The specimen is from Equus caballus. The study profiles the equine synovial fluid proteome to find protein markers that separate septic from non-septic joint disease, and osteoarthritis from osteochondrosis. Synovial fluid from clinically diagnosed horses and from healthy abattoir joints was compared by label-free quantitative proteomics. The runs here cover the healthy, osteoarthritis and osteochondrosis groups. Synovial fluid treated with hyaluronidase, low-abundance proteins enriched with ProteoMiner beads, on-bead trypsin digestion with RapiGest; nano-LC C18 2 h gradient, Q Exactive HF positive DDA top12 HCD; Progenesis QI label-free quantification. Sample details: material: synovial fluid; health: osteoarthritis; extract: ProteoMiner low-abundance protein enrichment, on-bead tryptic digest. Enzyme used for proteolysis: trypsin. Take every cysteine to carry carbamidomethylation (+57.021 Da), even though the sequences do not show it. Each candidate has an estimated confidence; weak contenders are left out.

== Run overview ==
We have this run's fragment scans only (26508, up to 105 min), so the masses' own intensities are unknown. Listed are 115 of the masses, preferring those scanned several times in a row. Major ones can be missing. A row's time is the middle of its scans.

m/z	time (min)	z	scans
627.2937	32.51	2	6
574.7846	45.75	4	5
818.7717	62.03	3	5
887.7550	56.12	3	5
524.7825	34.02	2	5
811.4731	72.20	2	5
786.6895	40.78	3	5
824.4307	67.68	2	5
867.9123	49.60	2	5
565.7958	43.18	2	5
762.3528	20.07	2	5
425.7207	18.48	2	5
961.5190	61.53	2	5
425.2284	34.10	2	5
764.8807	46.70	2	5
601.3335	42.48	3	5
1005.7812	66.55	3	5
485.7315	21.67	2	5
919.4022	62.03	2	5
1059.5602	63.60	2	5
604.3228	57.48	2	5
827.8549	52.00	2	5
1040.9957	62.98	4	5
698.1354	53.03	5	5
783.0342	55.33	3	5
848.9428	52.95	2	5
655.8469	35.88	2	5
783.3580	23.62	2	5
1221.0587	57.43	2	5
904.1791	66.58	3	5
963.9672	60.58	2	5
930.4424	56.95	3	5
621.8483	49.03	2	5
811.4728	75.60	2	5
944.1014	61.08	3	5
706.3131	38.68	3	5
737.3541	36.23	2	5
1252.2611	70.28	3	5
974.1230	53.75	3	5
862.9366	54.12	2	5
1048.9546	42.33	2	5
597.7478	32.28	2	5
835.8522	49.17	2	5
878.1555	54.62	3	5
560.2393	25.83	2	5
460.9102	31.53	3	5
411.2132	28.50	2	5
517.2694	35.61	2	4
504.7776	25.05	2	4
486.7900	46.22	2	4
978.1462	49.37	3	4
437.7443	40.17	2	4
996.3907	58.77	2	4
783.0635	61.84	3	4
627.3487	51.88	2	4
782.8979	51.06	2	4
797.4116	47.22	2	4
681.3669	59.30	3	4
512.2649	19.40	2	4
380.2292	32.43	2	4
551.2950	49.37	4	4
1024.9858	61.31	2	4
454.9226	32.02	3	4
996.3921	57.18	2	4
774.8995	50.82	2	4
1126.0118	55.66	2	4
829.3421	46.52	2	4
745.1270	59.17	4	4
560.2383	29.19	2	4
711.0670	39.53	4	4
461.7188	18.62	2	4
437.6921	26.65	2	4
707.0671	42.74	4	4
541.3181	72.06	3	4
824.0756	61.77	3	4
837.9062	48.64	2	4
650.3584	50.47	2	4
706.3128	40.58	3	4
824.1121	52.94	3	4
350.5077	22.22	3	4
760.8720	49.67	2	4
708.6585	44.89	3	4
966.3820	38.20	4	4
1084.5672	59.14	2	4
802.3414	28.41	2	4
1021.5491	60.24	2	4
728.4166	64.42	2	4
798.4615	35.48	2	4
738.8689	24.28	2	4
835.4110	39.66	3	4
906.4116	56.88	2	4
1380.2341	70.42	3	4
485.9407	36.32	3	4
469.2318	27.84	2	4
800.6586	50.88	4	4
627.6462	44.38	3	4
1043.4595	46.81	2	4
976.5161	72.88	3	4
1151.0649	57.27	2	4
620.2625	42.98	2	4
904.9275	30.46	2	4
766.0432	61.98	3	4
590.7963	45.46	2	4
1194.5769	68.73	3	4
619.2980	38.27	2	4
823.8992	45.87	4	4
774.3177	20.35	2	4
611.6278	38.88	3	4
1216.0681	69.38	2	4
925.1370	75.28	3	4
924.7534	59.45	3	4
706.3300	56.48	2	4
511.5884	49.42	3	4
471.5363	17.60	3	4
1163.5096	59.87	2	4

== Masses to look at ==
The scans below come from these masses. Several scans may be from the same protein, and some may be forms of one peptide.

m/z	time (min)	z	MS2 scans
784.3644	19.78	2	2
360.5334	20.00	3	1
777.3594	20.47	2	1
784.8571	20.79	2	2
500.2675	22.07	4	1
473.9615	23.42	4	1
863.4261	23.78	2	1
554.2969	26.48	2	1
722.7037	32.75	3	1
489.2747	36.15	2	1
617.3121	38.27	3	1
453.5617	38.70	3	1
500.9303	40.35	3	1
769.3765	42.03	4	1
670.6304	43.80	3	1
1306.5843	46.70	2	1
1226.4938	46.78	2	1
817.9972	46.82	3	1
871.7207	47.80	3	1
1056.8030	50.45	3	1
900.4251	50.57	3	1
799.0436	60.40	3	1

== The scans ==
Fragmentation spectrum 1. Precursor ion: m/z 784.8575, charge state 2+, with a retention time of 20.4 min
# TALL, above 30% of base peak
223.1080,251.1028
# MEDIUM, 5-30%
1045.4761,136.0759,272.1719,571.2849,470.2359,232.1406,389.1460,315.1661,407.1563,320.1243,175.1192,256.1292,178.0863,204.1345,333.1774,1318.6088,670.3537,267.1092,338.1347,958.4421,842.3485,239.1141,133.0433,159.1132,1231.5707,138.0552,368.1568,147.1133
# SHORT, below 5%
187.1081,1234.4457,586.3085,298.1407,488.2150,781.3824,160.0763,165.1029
Sequences that fit:
  SYSSVSCQVTHQ(deam)GK (prob. 0.99)
Protein: a variant or close relative of Immmunoglobulin lambda light chain variable region (IGL, A0A0A1E470)
Matched peaks:
ion	m/z
y1 +K	147.1133
y2 +G	204.1345
y3 +Q(deam)	333.1774
y4 +H	470.2359
y5 +T	571.2849
y6 +V	670.3537
y8 +CQ	958.4421
y9 +S	1045.4761
y11 +SV	1231.5707
y12 +S	1318.6088
b2 +SY	251.1028
b3 +S	338.1347
y2-NH3	187.1081
y3-H2O	315.1661
y7-NH3	781.3824
b3-H2O	320.1243
b4-H2O	407.1563
a2	223.1080
TH internal	239.1141
HQ(deam) internal	267.1092
THQ(deam) internal	368.1568
C(cam) immonium	133.0433
Y immonium	136.0759

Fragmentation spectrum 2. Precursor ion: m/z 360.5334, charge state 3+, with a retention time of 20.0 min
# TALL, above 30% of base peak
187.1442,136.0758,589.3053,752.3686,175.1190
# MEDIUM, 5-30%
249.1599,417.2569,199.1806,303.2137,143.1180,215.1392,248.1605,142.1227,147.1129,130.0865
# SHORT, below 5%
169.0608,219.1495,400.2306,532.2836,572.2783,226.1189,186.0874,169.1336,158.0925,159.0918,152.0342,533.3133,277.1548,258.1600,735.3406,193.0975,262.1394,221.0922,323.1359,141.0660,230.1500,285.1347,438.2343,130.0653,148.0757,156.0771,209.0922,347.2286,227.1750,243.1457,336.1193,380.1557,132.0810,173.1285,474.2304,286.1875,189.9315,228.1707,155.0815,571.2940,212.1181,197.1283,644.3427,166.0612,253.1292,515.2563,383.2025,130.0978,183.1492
Sequences that fit:
  TLIYGDNKR (prob. 0.99)
Protein: Immmunoglobulin lambda light chain variable region (IGL, A0A0A1E470)
Matched peaks:
ion	m/z
y1 +R	175.1190
y2 +K	303.2137
y3 +N	417.2569
y4 +D	532.2836
y5 +G	589.3053
y6 +Y	752.3686
b2 +TL	215.1392
y1-NH3	158.0925
y2-NH3	286.1875
y3-NH3	400.2306
y4-NH3	515.2563
y5-H2O	571.2940
y5-NH3	572.2783
y6-NH3	735.3406
b2-H2O	197.1283
a2	187.1442
YG-CO internal	193.0975
LI-CO internal	199.1806
YG internal	221.0922
LI internal	227.1750
NK internal	243.1457
IY-CO internal	249.1599
IY internal	277.1548
YGD internal	336.1193
Y immonium	136.0758

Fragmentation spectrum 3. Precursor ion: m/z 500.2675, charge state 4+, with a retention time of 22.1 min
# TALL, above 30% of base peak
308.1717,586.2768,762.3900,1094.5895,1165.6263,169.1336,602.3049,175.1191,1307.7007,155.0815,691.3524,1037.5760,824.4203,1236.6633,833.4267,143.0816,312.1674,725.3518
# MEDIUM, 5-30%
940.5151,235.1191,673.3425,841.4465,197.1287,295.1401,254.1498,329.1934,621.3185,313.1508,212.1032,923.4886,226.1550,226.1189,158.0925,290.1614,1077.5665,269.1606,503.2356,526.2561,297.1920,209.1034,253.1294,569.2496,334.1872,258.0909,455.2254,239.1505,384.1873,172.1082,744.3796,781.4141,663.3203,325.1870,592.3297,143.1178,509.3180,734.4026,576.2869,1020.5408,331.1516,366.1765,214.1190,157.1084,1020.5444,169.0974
Sequences that fit:
  VAHPNTAAAAGPVVRPCPGR (prob. 0.99)
Protein: Alpha-2-HS-glycoprotein (AHSG, A0A5F5Q0V8)
Matched peaks:
ion	m/z
y1 +R	175.1191
y3 +PG	329.1934
y5 +PC	586.2768
y7 +VR	841.4465
y8 +V	940.5151
y9 +P	1037.5760
y10 +G	1094.5895
y11 +A	1165.6263
y12 +A	1236.6633
y13 +A	1307.7007
b3 +VAH	308.1717
b7	691.3524
b8 +A	762.3900
b9 +A	833.4267
y1-H2O	157.1084
y1-NH3	158.0925
y3-NH3	312.1674
y5-NH3	569.2496
y6-NH3	725.3518
y7-NH3	824.4203
y8-NH3	923.4886
y9-NH3	1020.5408
y10-NH3	1077.5665
b3-H2O	290.1614
b6-H2O	602.3049
b7-H2O	673.3425
b8-H2O	744.3796
a2	143.1178
AA internal	143.0816
GP internal	155.0815
PV-CO internal	169.1336
PV internal	197.1287
AH internal	209.1034
PN internal	212.1032
AAA internal	214.1190
AGP internal	226.1189
HP internal	235.1191
GPV internal	254.1498
PC internal	258.0909
PNT-H2O internal	295.1401
PNT internal	313.1508
AGPV internal	325.1870
PNTA internal	384.1873
PNTAA internal	455.2254

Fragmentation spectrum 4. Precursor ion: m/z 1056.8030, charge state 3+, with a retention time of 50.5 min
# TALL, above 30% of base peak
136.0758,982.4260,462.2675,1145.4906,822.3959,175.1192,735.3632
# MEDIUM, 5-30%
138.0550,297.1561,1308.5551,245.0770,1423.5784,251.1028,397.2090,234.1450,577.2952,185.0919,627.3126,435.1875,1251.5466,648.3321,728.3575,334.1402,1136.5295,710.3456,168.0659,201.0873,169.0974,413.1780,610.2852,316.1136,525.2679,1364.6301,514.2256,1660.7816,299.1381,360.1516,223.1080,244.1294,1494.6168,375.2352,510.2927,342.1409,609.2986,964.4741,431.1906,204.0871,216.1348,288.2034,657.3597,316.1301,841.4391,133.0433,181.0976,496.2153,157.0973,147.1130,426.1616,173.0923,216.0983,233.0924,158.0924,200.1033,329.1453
Sequences that fit:
  SGNTATLTISGVQAEDEADYYCSSADSSLR (prob. 0.99)
Protein: a variant or close relative of Immmunoglobulin lambda light chain variable region (IGL, A0A0A1E470)
Matched peaks:
ion	m/z
y1 +R	175.1192
y2 +L	288.2034
y3 +S	375.2352
y4 +S	462.2675
y5 +D	577.2952
y6 +A	648.3321
y7 +S	735.3632
y8 +S	822.3959
y9 +C	982.4260
y10 +Y	1145.4906
y11 +Y	1308.5551
y12 +D	1423.5784
y13 +A	1494.6168
b4	360.1516
b5 +A	431.1906
y1-NH3	158.0924
b4-H2O	342.1409
b5-H2O	413.1780
b6-H2O	514.2256
b7-H2O	627.3126
b8-H2O	728.3575
b9-H2O	841.4391
GV internal	157.0973
TA internal	173.0923
QA internal	200.1033
AE internal	201.0873
NT internal	216.0983
SGV internal	244.1294
ED internal	245.0770
AED internal	316.1136
QAE internal	329.1453
C(cam) immonium	133.0433
Y immonium	136.0758

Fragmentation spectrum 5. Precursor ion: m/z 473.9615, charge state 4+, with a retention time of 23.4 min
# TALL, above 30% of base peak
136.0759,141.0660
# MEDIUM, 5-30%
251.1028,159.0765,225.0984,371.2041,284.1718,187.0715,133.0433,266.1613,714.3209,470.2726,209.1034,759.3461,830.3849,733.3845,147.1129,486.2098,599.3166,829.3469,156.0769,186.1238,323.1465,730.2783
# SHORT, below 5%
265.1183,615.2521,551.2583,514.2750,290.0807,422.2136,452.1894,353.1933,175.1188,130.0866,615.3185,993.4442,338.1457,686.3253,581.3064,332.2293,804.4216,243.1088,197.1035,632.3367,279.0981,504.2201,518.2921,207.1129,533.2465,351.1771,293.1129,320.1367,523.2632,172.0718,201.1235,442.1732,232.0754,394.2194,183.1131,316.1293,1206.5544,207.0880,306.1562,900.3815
Sequences that fit:
  ADYEAHNVYACEVSHK (prob. 0.99)
Protein: Ig-like domain-containing protein (A0A3Q2LJM7)
Matched peaks:
ion	m/z
y1 +K	147.1129
y2 +H	284.1718
y3 +S	371.2041
y4 +V	470.2726
y5 +E	599.3166
y6 +C	759.3461
y7 +A	830.3849
y8 +Y	993.4442
y10 +NV	1206.5544
b2 +AD	187.0715
b8	900.3815
y1-NH3	130.0866
y2-H2O	266.1613
y3-H2O	353.1933
y5-H2O	581.3064
a2	159.0765
SH-CO internal	197.1035
SH-H2O internal	207.0880
AH internal	209.1034
SH internal	225.0984
AC internal	232.0754
DY-CO internal	251.1028
YE-CO internal	265.1183
DY internal	279.0981
CE internal	290.0807
YE internal	293.1129
EAH-H2O internal	320.1367
AHN internal	323.1465
EAH internal	338.1457
HNV internal	351.1771
AHNV internal	422.2136
EAHN internal	452.1894
C(cam) immonium	133.0433
Y immonium	136.0759

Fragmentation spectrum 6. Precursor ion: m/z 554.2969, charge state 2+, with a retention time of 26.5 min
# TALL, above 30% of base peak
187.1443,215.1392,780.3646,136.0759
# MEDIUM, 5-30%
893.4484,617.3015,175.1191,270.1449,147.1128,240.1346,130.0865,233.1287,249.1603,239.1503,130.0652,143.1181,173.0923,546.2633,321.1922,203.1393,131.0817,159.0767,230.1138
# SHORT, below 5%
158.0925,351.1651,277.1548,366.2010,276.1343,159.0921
Sequences that fit:
  TLIYGNNR(cit)R (prob. 0.90)
Protein: a variant or close relative of Immmunoglobulin lambda light chain variable region (IGL, A0A0A1E470)
Matched peaks:
ion	m/z
y1 +R	175.1191
y5	617.3015
y6 +Y	780.3646
y7 +I	893.4484
b2 +TL	215.1392
y1-NH3	158.0925
a2	187.1443
Y immonium	136.0759

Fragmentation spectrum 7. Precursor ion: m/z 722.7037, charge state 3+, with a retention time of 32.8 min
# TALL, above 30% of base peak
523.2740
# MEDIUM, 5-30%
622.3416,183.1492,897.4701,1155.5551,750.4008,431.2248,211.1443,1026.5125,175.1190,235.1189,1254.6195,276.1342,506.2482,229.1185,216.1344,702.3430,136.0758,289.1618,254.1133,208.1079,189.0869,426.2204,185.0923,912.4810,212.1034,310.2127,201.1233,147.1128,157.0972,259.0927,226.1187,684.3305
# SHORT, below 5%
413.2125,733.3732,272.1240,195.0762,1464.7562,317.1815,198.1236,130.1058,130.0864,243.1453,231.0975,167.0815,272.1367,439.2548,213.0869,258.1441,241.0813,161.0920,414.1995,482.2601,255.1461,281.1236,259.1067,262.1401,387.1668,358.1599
Sequences that fit:
  TSKNPSSPIVEEFQVPHNR (prob. 0.99)
Protein: Complement C1s subcomponent (C1S, A0A9L0SXE9)
Matched peaks:
ion	m/z
y1 +R	175.1190
y2 +N	289.1618
y3 +H	426.2204
y4 +P	523.2740
y4++	262.1401
y5 +V	622.3416
y6 +Q	750.4008
y7 +F	897.4701
y8 +E	1026.5125
y9 +E	1155.5551
y10 +V	1254.6195
y12 +PI	1464.7562
b2 +TS	189.0869
b3 +K	317.1815
b4 +N	431.2248
b7 +PSS	702.3430
b9 +PI	912.4810
y2-NH3	272.1367
y4-NH3	506.2482
y6-NH3	733.3732
b4-H2O	413.2125
b4-NH3	414.1995
b7-H2O	684.3305
a2	161.0920
PS-CO internal	157.0972
PS-H2O internal	167.0815
PI-CO internal	183.1492
PS internal	185.0923
SK-H2O internal	198.1236
VE-CO internal	201.1233
PI internal	211.1443
NP internal	212.1034
SK internal	216.1344
VE internal	229.1185
EE-CO internal	231.0975
PH internal	235.1189
EE-H2O internal	241.0813
KN internal	243.1453
PSS-H2O internal	254.1133
EE internal	259.0927
PSS internal	272.1240
FQ internal	276.1342
PIV internal	310.2127
VEE internal	358.1599
PIVE internal	439.2548
PSSPI internal	482.2601

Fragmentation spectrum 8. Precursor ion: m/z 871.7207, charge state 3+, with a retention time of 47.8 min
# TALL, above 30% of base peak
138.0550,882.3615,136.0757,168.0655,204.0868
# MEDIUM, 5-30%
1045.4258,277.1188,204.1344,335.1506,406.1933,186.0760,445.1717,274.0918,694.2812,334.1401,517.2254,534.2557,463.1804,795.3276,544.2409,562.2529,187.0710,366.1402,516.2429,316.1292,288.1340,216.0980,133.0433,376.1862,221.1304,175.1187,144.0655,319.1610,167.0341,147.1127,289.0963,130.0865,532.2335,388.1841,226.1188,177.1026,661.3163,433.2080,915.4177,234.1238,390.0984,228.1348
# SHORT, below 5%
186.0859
Sequences that fit:
  EGFEVVQGSVSSTNFYSTCQSN(deam)GK (prob. 0.99)
Protein: Complement C1s subcomponent (C1S, A0A9L0SXE9)
Matched peaks:
ion	m/z
y1 +K	147.1127
y2 +G	204.1344
y3 +N(deam)	319.1610
y4 +S	406.1933
y5 +Q	534.2557
y6 +C	694.2812
y7 +T	795.3276
y8 +S	882.3615
y9 +Y	1045.4258
b2 +EG	187.0710
b3 +F	334.1401
b4 +E	463.1804
b5 +V	562.2529
b6 +V	661.3163
y1-NH3	130.0865
y4-H2O	388.1841
y5-H2O	516.2429
y5-NH3	517.2254
b3-H2O	316.1292
b4-H2O	445.1717
b5-H2O	544.2409
b9-H2O	915.4177
QG internal	186.0859
TN internal	216.0980
VQ internal	228.1348
FE internal	277.1188
CQ internal	289.0963
FEV internal	376.1862
GFEV internal	433.2080
C(cam) immonium	133.0433
Y immonium	136.0757

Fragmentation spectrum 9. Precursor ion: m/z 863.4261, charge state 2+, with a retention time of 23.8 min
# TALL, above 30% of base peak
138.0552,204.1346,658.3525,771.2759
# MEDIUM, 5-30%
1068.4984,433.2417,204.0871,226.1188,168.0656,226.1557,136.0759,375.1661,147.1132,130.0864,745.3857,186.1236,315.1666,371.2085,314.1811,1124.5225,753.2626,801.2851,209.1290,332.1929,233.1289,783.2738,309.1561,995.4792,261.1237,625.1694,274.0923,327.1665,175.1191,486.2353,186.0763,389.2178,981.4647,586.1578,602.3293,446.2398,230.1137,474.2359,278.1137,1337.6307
Sequences that fit:
  KPYNVESYSPQTQGK (prob. 0.99)
Protein: Complement component C8 beta chain (C8B, A0A3Q2LBD1)
Matched peaks:
ion	m/z
y1 +K	147.1132
y2 +G	204.1346
y3 +Q	332.1929
y4 +T	433.2417
y6 +PQ	658.3525
y7 +S	745.3857
y9 +SY	995.4792
y10 +E	1124.5225
y12 +NV	1337.6307
b2 +KP	226.1557
b3 +Y	389.2178
b5 +NV	602.3293
b8 +ESY	981.4647
b9 +S	1068.4984
y1-NH3	130.0864
y2-H2O	186.1236
y3-H2O	314.1811
y3-NH3	315.1666
b2-NH3	209.1290
b3-H2O	371.2085
b4-NH3	486.2353
PQ internal	226.1188
QT internal	230.1137
PY-CO internal	233.1289
PY internal	261.1237
YN internal	278.1137
PQT-H2O internal	309.1561
PQT internal	327.1665
PYN internal	375.1661
PYNV internal	474.2359
Y immonium	136.0759

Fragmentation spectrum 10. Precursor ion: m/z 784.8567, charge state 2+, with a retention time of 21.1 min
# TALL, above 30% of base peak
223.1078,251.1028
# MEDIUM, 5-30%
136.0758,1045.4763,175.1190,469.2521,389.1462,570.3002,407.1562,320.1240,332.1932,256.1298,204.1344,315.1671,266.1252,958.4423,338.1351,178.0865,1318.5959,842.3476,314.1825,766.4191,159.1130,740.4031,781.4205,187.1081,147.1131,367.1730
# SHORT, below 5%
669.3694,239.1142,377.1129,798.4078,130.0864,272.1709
The same precursor as scan 1. A modification may sit on another residue here, which would move the fragments between the two sites. Shared peaks include scan 1's b2, b3, y1, y2, y8, y9 and y12.
Sequences that fit:
  SYSSVSCQ(deam)VTHQGK (prob. 0.99)
Protein: a variant or close relative of Immmunoglobulin lambda light chain variable region (IGL, A0A0A1E470)
Matched peaks:
ion	m/z
y1 +K	147.1131
y2 +G	204.1344
y3 +Q	332.1932
y4 +H	469.2521
y5 +T	570.3002
y6 +V	669.3694
y7 +Q(deam)	798.4078
y8 +C	958.4423
y9 +S	1045.4763
y12 +SSV	1318.5959
b2 +SY	251.1028
b3 +S	338.1351
y1-NH3	130.0864
y2-NH3	187.1081
y3-H2O	314.1825
y3-NH3	315.1671
b3-H2O	320.1240
b4-H2O	407.1562
a2	223.1078
TH internal	239.1142
HQ internal	266.1252
THQ internal	367.1730
SCQ(deam) internal	377.1129
CQ(deam)V internal	389.1462
Y immonium	136.0758

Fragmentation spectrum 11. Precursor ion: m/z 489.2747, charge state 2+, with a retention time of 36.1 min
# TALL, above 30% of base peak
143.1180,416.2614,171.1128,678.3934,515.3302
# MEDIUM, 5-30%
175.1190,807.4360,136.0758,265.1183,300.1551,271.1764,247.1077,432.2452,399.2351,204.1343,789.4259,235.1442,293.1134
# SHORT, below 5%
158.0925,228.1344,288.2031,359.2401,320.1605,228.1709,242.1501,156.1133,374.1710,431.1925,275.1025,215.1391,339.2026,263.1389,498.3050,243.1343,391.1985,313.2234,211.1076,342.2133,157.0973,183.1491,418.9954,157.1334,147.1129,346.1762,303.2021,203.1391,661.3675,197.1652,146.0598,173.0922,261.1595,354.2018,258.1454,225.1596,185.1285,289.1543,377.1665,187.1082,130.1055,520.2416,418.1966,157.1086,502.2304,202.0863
Sequences that fit:
  GIEYNIIR (prob. 0.99)
Protein: Glucosylceramidase (GBA1, F6WDY8)
Matched peaks:
ion	m/z
y1 +R	175.1190
y2 +I	288.2031
y4 +NI	515.3302
y5 +Y	678.3934
y6 +E	807.4360
b2 +GI	171.1128
b3 +E	300.1551
y1-H2O	157.1086
y1-NH3	158.0925
y2-NH3	271.1764
y4-NH3	498.3050
y5-NH3	661.3675
y6-H2O	789.4259
a2	143.1180
IE-CO internal	215.1391
NI internal	228.1344
IE internal	243.1343
EY-CO internal	265.1183
EY-H2O internal	275.1025
EY internal	293.1134
YNI internal	391.1985
IEYN internal	520.2416
Y immonium	136.0758

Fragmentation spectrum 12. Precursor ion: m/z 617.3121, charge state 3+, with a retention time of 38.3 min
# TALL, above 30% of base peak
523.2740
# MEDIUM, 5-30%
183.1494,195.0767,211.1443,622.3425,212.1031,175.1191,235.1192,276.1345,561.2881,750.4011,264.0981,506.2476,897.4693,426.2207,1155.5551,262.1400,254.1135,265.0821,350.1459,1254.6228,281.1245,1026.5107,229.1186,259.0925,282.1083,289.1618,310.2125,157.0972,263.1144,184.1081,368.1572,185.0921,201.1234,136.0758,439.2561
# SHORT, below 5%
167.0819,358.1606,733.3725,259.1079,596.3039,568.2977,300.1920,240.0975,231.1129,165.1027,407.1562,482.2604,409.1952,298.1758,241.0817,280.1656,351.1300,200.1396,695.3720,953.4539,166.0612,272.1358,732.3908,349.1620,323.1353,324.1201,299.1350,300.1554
Relative to scan 7, this peptide measures about 316.17 Da lighter. Recurring here: scan 7's y4, y4++, y5, y6, y7, y8, y9 and y10. Moved by the same mass: scan 7's b9 to 596.3039 (b6 here).
Sequences that fit:
  NPSSPIVEEFQVPHNR (prob. 0.99)
Protein: Complement C1s subcomponent (C1S, A0A9L0SXE9)
Matched peaks:
ion	m/z
y1 +R	175.1191
y2 +N	289.1618
y3 +H	426.2207
y4 +P	523.2740
y4++	262.1400
y5 +V	622.3425
y6 +Q	750.4011
y7 +F	897.4693
y8 +E	1026.5107
y9 +E	1155.5551
y10 +V	1254.6228
b2 +NP	212.1031
b3 +S	299.1350
b6 +SPI	596.3039
b7 +V	695.3720
b9 +EE	953.4539
y2-NH3	272.1358
y3-NH3	409.1952
y4-NH3	506.2476
y6-NH3	733.3725
b2-NH3	195.0767
b3-H2O	281.1245
b3-NH3	282.1083
b4-H2O	368.1572
a2	184.1081
PS-CO internal	157.0972
PS-H2O internal	167.0819
PI-CO internal	183.1494
PS internal	185.0921
VE-CO internal	201.1234
PI internal	211.1443
VE internal	229.1186
PH internal	235.1192
EE-H2O internal	241.0817
EE internal	259.0925
FQ internal	276.1345
SPI-H2O internal	280.1656
SPI internal	298.1758
PIV internal	310.2125
PHN internal	349.1620
VEE internal	358.1606
PIVE internal	439.2561
PSSPI internal	482.2604
PIVEE internal	568.2977

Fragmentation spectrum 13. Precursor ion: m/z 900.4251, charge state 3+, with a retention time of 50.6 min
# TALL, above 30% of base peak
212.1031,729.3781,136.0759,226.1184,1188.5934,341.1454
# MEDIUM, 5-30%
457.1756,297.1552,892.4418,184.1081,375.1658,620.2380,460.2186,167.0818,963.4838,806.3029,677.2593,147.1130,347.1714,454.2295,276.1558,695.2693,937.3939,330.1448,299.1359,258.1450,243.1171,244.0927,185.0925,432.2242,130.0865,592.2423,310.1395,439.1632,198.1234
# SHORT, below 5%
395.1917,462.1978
Sequences that fit:
  EPTM(ox)YGEILSPNYPQAYPNEIEK (prob. 0.85)
  anything else (prob. 0.15)
Protein: Complement C1s subcomponent (C1S, A0A9L0SXE9)
Matched peaks:
ion	m/z
y1 +K	147.1130
y2 +E	276.1558
y6	729.3781
y7 +Y	892.4418
y8 +A	963.4838
y10 +PQ	1188.5934
b6	695.2693
b8 +EI	937.3939
y1-NH3	130.0865
y2-H2O	258.1450
b3-H2O	310.1395
b4-H2O	457.1756
b5-H2O	620.2380
b6-H2O	677.2593
b7-H2O	806.3029
SP-H2O internal	167.0818
PN-CO internal	184.1081
SP internal	185.0925
PQ-CO internal	198.1234
PN internal	212.1031
PQ internal	226.1184
NE internal	244.0927
PQA internal	297.1552
SPN internal	299.1359
PNE internal	341.1454
PNY internal	375.1658
PNEI internal	454.2295
YPQA internal	460.2186
SPNY internal	462.1978
Y immonium	136.0759

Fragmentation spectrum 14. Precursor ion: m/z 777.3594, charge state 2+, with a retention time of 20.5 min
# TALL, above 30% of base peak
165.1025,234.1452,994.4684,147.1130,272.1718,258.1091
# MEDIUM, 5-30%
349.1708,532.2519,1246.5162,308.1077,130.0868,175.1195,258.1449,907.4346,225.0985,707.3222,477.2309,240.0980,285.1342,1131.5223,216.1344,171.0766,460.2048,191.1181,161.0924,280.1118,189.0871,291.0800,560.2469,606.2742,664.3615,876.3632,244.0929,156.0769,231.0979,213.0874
Sequences that fit:
  TSSFHSSLTEQDSK (prob. 0.99)
Protein: Ig-like domain-containing protein (A0A3Q2LJM7)
Matched peaks:
ion	m/z
y1 +K	147.1130
y2 +S	234.1452
y3 +D	349.1708
y4 +Q	477.2309
y5 +E	606.2742
y6 +T	707.3222
y8 +SL	907.4346
y9 +S	994.4684
y10 +H	1131.5223
b2 +TS	189.0871
b5 +SFH	560.2469
y1-NH3	130.0868
y2-H2O	216.1344
y4-NH3	460.2048
b2-H2O	171.0766
b3-H2O	258.1091
a2	161.0924
a5	532.2519
TE-H2O internal	213.0874
HS internal	225.0985
TE internal	231.0979
QD internal	244.0929
FH internal	285.1342

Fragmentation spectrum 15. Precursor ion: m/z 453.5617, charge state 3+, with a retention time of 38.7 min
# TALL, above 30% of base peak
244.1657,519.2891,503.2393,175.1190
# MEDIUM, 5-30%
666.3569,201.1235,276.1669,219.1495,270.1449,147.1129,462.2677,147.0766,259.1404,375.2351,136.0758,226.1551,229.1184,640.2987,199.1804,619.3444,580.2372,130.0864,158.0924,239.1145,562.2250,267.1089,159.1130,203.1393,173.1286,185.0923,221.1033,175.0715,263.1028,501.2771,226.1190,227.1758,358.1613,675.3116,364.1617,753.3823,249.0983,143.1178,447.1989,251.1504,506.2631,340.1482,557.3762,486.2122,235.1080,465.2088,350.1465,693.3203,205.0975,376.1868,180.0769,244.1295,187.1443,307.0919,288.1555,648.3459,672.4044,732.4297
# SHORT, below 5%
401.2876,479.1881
Sequences that fit:
  DPEHTLFGSVTR (prob. 0.99)
Protein: Complement C1s subcomponent (C1S, A0A9L0SXE9)
Matched peaks:
ion	m/z
y1 +R	175.1190
y2 +T	276.1669
y3 +V	375.2351
y4 +S	462.2677
y5 +G	519.2891
y6 +F	666.3569
b4	479.1881
b5 +T	580.2372
b6 +L	693.3203
y1-NH3	158.0924
y2-NH3	259.1404
y5-H2O	501.2771
y6-H2O	648.3459
b5-H2O	562.2250
b6-H2O	675.3116
a2	185.0923
GSV-H2O internal	226.1190
GSV internal	244.1295
SVT-H2O internal	270.1449
SVT internal	288.1555
PEH internal	364.1617
PEHT internal	465.2088

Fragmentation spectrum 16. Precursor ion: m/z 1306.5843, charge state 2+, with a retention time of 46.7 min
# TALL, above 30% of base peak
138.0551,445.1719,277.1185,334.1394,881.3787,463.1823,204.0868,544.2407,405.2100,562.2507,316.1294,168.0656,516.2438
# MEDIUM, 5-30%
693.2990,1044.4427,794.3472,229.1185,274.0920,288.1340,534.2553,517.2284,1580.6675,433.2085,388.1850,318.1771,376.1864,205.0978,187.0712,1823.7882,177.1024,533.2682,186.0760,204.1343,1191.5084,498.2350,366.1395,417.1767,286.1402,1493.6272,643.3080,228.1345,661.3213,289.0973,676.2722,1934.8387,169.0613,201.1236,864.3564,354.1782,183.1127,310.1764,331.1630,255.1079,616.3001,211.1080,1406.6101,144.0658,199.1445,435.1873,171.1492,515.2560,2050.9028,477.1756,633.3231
Against scan 8, the neutral mass is about 0.99 Da lighter. Recurring here: scan 8's b2, b3, b4, b5, b6 and y2. Shifted by that mass: that scan's y3 to 318.1771, y4 to 405.2100, y5 to 533.2682, y6 to 693.2990, y7 to 794.3472.
Sequences that fit:
  EGFEVVQGSVSSTNFYSTCQSNGK (prob. 0.99)
Protein: Complement C1s subcomponent (C1S, A0A9L0SXE9)
Matched peaks:
ion	m/z
y2 +GK	204.1343
y3 +N	318.1771
y4 +S	405.2100
y5 +Q	533.2682
y6 +C	693.2990
y7 +T	794.3472
y8 +S	881.3787
y9 +Y	1044.4427
y10 +F	1191.5084
y12 +TN	1406.6101
y13 +S	1493.6272
y14 +S	1580.6675
y17 +GSV	1823.7882
y19 +VQ	2050.9028
b2 +EG	187.0712
b3 +F	334.1394
b4 +E	463.1823
b5 +V	562.2507
b6 +V	661.3213
y4-NH3	388.1850
y5-H2O	515.2560
y5-NH3	516.2438
y6-NH3	676.2722
y8-NH3	864.3564
b2-H2O	169.0613
b3-H2O	316.1294
b4-H2O	445.1719
b5-H2O	544.2407
b6-H2O	643.3080
a4	435.1873
a5	534.2553
a6	633.3231
VV-CO internal	171.1492
GF-CO internal	177.1024
VV internal	199.1445
EV-CO internal	201.1236
GF internal	205.0978
EV-H2O internal	211.1080
VQ internal	228.1345
EV internal	229.1185
FE internal	277.1185
CQ internal	289.0973
GSVS internal	331.1630
FEV internal	376.1864
GFEV internal	433.2085
STCQ internal	477.1756

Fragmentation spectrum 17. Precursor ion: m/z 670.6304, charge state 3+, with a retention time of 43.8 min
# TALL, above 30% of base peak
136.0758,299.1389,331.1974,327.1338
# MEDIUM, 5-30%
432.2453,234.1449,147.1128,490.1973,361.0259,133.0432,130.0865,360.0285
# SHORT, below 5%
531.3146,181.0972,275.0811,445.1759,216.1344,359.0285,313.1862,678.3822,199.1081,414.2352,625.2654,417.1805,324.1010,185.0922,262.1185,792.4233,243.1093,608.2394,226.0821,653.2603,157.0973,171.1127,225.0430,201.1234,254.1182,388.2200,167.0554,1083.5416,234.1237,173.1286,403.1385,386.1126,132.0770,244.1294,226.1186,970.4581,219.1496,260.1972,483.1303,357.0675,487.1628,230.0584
Sequences that fit:
  YYYYYCNQNFVTPSK (prob. 0.75)
  anything else (prob. 0.25)
Matched peaks:
ion	m/z
y1 +K	147.1128
y2 +S	234.1449
y3 +P	331.1974
y4 +T	432.2453
y5 +V	531.3146
y6 +F	678.3822
y7 +N	792.4233
b2 +YY	327.1338
b3 +Y	490.1973
b4 +Y	653.2603
y1-NH3	130.0865
y2-H2O	216.1344
y3-H2O	313.1862
y3-H2O++	157.0973
y4-H2O	414.2352
a2	299.1389
a4	625.2654
TP-CO internal	171.1127
VT-CO internal	173.1286
TP-H2O internal	181.0972
PS internal	185.0922
TP internal	199.1081
VT internal	201.1234
NF-CO internal	234.1237
NQ internal	243.1093
NF internal	262.1185
CN internal	275.0811
YC internal	324.1010
CNQ internal	403.1385
YYC internal	487.1628
C(cam) immonium	133.0432
Y immonium	136.0758

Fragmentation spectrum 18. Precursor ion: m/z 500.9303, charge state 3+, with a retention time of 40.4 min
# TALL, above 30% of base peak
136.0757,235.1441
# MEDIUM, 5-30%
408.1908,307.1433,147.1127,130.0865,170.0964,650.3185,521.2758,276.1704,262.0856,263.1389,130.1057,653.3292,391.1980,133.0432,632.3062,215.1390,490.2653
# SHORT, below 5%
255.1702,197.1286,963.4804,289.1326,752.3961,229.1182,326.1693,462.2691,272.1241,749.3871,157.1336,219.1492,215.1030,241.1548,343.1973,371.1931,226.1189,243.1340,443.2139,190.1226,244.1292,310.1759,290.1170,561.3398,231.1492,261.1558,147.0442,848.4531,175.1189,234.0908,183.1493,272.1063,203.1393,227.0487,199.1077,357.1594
Sequences that fit:
  YVFKDVVEITCK (prob. 0.99)
Protein: Complement C1s subcomponent (C1S, A0A9L0SXE9)
Matched peaks:
ion	m/z
y1 +K	147.1127
y2 +C	307.1433
y3 +T	408.1908
y4 +I	521.2758
y5 +E	650.3185
y6 +V	749.3871
y7 +V	848.4531
y8 +D	963.4804
b2 +YV	263.1389
b5 +FKD	653.3292
b6 +V	752.3961
y1-NH3	130.0865
y2-H2O	289.1326
y2-NH3	290.1170
y5-H2O	632.3062
a2	235.1441
IT-H2O internal	197.1286
DV internal	215.1030
IT internal	215.1390
VE internal	229.1182
TC-CO internal	234.0908
EI internal	243.1340
KD internal	244.1292
TC internal	262.0856
FK internal	276.1704
KDV internal	343.1973
FKD internal	391.1980
DVVE internal	443.2139
VFKD internal	490.2653
C(cam) immonium	133.0432
Y immonium	136.0757

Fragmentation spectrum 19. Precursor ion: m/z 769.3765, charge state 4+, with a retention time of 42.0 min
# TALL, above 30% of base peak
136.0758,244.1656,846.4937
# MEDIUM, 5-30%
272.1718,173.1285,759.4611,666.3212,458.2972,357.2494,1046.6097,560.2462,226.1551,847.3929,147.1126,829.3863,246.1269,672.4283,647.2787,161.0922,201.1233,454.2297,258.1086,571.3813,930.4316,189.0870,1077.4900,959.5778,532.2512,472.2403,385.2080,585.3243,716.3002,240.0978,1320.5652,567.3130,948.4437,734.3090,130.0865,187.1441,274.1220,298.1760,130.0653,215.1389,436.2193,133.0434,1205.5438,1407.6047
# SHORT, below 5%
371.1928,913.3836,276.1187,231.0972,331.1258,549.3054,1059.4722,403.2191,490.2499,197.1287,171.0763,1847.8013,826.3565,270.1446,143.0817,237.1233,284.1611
Compared with scan 14, the neutral mass is about 1520.77 Da heavier. The peaks in common include that scan's b2, b5 and y1.
Sequences that fit:
  TSSFHSSLTEQDSKDNTYSLSSTLTLPK (prob. 0.99)
Protein: Ig-like domain-containing protein (A0A3Q2LJM7)
Matched peaks:
ion	m/z
y1 +K	147.1126
y2 +P	244.1656
y3 +L	357.2494
y4 +T	458.2972
y5 +L	571.3813
y6 +T	672.4283
y7 +S	759.4611
y8 +S	846.4937
y9 +L	959.5778
y10 +S	1046.6097
b2 +TS	189.0870
b3 +S	276.1187
b5 +FH	560.2462
b6 +S	647.2787
b7 +S	734.3090
b8 +L	847.3929
b9 +T	948.4437
b10 +E	1077.4900
b11 +Q	1205.5438
b12 +D	1320.5652
b13 +S	1407.6047
y1-NH3	130.0865
y2-H2O	226.1551
b2-H2O	171.0763
b3-H2O	258.1086
b7-H2O	716.3002
b8-H2O	829.3863
b9-H2O	930.4316
b10-H2O	1059.4722
b17-H2O	1847.8013
a2	161.0922
a5	532.2512
SL-CO internal	173.1285
LT-CO internal	187.1441
LT-H2O internal	197.1287
SL internal	201.1233
LT internal	215.1389
TE internal	231.0972
QDS internal	331.1258
STLT internal	403.2191
LTEQ internal	472.2403
Y immonium	136.0758

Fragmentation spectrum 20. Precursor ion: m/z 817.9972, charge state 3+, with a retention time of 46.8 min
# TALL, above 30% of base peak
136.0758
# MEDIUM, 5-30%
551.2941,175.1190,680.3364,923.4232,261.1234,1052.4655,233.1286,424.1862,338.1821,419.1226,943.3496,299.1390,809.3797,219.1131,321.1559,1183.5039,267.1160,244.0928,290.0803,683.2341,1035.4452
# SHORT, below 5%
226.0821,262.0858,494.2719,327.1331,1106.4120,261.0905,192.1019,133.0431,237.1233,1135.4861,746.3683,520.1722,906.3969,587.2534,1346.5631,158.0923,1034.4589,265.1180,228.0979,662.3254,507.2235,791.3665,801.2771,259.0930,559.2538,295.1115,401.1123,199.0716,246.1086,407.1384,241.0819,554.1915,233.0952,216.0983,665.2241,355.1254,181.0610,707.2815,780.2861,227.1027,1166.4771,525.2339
Sequences that fit:
  YTCEEPYYYMENEEGGVYR (prob. 0.99)
Protein: Complement C1s subcomponent (C1S, A0A9L0SXE9)
Matched peaks:
ion	m/z
y1 +R	175.1190
y2 +Y	338.1821
y4 +GV	494.2719
y5 +G	551.2941
y6 +E	680.3364
y7 +E	809.3797
y8 +N	923.4232
y9 +E	1052.4655
y10 +M	1183.5039
y11 +Y	1346.5631
b2 +YT	265.1180
b4 +CE	554.1915
b5 +E	683.2341
b6 +P	780.2861
b7 +Y	943.3496
b8 +Y	1106.4120
y1-NH3	158.0923
y2-NH3	321.1559
y6-H2O	662.3254
y7-H2O	791.3665
y8-NH3	906.3969
y9-H2O	1034.4589
y9-NH3	1035.4452
y10-NH3	1166.4771
b3-H2O	407.1384
b5-H2O	665.2241
a2	237.1233
EN-CO internal	216.0983
EN-H2O internal	226.0821
EP internal	227.1027
ME-CO internal	233.0952
PY-CO internal	233.1286
EE-H2O internal	241.0819
EN internal	244.0928
EE internal	259.0930
ME internal	261.0905
PY internal	261.1234
TC internal	262.0858
YM-CO internal	267.1160
CE internal	290.0803
YM internal	295.1115
YY-CO internal	299.1390
YY internal	327.1331
CEE-H2O internal	401.1123
CEE internal	419.1226
PYY internal	424.1862
TCEE internal	520.1722
PYYY internal	587.2534
C(cam) immonium	133.0431
Y immonium	136.0758

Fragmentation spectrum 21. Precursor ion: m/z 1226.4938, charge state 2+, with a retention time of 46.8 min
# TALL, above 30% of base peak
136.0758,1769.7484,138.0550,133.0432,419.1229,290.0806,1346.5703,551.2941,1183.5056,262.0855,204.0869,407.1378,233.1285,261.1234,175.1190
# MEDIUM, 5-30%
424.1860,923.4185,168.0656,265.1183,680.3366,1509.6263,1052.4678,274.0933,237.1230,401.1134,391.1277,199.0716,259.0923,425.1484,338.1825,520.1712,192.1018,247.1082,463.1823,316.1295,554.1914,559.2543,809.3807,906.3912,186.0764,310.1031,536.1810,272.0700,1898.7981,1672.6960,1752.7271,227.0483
The same neutral mass as scan 20, at another charge and at about the same time. Shared peaks include scan 20's y2, y5, y6, y7, y8, y9, y10 and y11.
Sequences that fit:
  YTCEEPYYYMENEEGGVYR (prob. 0.99)
Protein: Complement C1s subcomponent (C1S, A0A9L0SXE9)
Matched peaks:
ion	m/z
y1 +R	175.1190
y2 +Y	338.1825
y5 +GGV	551.2941
y6 +E	680.3366
y7 +E	809.3807
y8 +N	923.4185
y9 +E	1052.4678
y10 +M	1183.5056
y11 +Y	1346.5703
y12 +Y	1509.6263
y13 +Y	1672.6960
y14 +P	1769.7484
y15 +E	1898.7981
b2 +YT	265.1183
b3 +C	425.1484
b4 +E	554.1914
y8-NH3	906.3912
y14-NH3	1752.7271
b2-H2O	247.1082
b3-H2O	407.1378
b4-H2O	536.1810
a2	237.1230
PY-CO internal	233.1285
EE internal	259.0923
PY internal	261.1234
TC internal	262.0855
CE-H2O internal	272.0700
CE internal	290.0806
TCE internal	391.1277
CEE-H2O internal	401.1134
CEE internal	419.1229
PYY internal	424.1860
TCEE internal	520.1712
C(cam) immonium	133.0432
Y immonium	136.0758

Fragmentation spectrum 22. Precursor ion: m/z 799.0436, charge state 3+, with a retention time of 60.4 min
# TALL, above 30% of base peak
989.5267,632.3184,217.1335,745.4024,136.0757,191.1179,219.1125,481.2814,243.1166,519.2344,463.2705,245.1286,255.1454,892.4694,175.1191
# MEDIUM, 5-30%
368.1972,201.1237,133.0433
Sequences that fit:
  AFLAGHCLDCFNPFLLSCPR (prob. 0.90)
Protein: Phospholipase A1 member A (ADPRH, A0A5F5PL39)
Matched peaks:
ion	m/z
y1 +R	175.1191
y4 +SCP	519.2344
y5 +L	632.3184
y6 +L	745.4024
y7 +F	892.4694
y8 +P	989.5267
b2 +AF	219.1125
y2-NH3	255.1454
a2	191.1179
LS internal	201.1237
PF-CO internal	217.1335
PF internal	245.1286
C(cam) immonium	133.0433

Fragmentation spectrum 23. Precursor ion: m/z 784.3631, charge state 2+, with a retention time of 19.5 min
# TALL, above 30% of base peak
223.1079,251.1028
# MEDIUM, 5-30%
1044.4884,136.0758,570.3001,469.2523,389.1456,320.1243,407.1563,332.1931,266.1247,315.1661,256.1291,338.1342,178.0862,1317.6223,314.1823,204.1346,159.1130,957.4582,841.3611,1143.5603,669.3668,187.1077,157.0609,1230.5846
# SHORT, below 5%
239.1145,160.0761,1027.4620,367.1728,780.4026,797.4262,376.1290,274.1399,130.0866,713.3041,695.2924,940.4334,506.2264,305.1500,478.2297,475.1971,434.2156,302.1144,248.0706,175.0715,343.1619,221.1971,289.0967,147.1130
Compared with scan 10, the neutral mass is about 0.99 Da lighter. Recurring here: scan 10's b2, b3, y1, y2, y3, y4, y5 and y6. Moved by the same mass: scan 10's y7 to 797.4262, y8 to 957.4582, y9 to 1044.4884, y12 to 1317.6223.
Sequences that fit:
  SYSSVSCQVTHQGK (prob. 0.99)
Protein: a variant or close relative of Immmunoglobulin lambda light chain variable region (IGL, A0A0A1E470)
Matched peaks:
ion	m/z
y1 +K	147.1130
y2 +G	204.1346
y3 +Q	332.1931
y4 +H	469.2523
y5 +T	570.3001
y6 +V	669.3668
y7 +Q	797.4262
y8 +C	957.4582
y9 +S	1044.4884
y10 +V	1143.5603
y11 +S	1230.5846
y12 +S	1317.6223
b2 +SY	251.1028
b3 +S	338.1342
y1-NH3	130.0866
y2-NH3	187.1077
y3-H2O	314.1823
y3-NH3	315.1661
y7-NH3	780.4026
y8-NH3	940.4334
y9-NH3	1027.4620
b3-H2O	320.1243
b4-H2O	407.1563
b5-H2O	506.2264
a2	223.1079
SS-H2O internal	157.0609
SS internal	175.0715
TH internal	239.1145
SC internal	248.0706
SSV-H2O internal	256.1291
HQ internal	266.1247
SSV internal	274.1399
CQ internal	289.0967
THQ internal	367.1728
SCQ internal	376.1290
VSCQ internal	475.1971
Y immonium	136.0758

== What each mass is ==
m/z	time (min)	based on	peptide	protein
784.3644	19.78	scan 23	SYSSVSCQVTHQGK	a variant or close relative of IGL
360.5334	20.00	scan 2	TLIYGDNKR	IGL
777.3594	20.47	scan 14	TSSFHSSLTEQDSK	Ig-like domain-containing protein (A0A3Q2LJM7)
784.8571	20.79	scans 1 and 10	SYSSVSCQ(deam)VTHQGK	a variant or close relative of IGL
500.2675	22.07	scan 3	VAHPNTAAAAGPVVRPCPGR	AHSG
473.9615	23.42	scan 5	ADYEAHNVYACEVSHK	Ig-like domain-containing protein (A0A3Q2LJM7)
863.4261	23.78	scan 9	KPYNVESYSPQTQGK	C8B
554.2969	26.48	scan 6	TLIYGNNR(cit)R	a variant or close relative of IGL
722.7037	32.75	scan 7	TSKNPSSPIVEEFQVPHNR	C1S
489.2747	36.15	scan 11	GIEYNIIR	GBA1
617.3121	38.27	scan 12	NPSSPIVEEFQVPHNR	C1S
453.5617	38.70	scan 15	DPEHTLFGSVTR	C1S
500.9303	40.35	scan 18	YVFKDVVEITCK	C1S
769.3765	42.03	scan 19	TSSFHSSLTEQDSKDNTYSLSSTLTLPK	Ig-like domain-containing protein (A0A3Q2LJM7)
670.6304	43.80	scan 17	YYYYYCNQNFVTPSK (uncertain)	-
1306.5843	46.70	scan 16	EGFEVVQGSVSSTNFYSTCQSNGK	C1S
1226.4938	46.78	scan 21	YTCEEPYYYMENEEGGVYR	C1S
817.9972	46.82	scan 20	YTCEEPYYYMENEEGGVYR	C1S
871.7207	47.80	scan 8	EGFEVVQGSVSSTNFYSTCQSN(deam)GK	C1S
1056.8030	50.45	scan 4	SGNTATLTISGVQAEDEADYYCSSADSSLR	a variant or close relative of IGL
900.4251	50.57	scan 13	EPTM(ox)YGEILSPNYPQAYPNEIEK	C1S
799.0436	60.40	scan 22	AFLAGHCLDCFNPFLLSCPR	ADPRH

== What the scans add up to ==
- Scans 1, 2, 4, 6, 10 and 23: 4 peptides of Immmunoglobulin lambda light chain variable region (IGL, A0A0A1E470) or of its close relatives.
- Scans 5, 14 and 19: 3 peptides of Ig-like domain-containing protein (A0A3Q2LJM7). These scans cover residues 86-129 of its 144 residues.
- Scans 7, 8, 12, 13, 15, 16, 18, 20 and 21: 7 peptides of Complement C1s subcomponent (C1S, A0A9L0SXE9). These scans cover residues 37-59, 108-126, 332-367 and 393-423 of its 710 residues.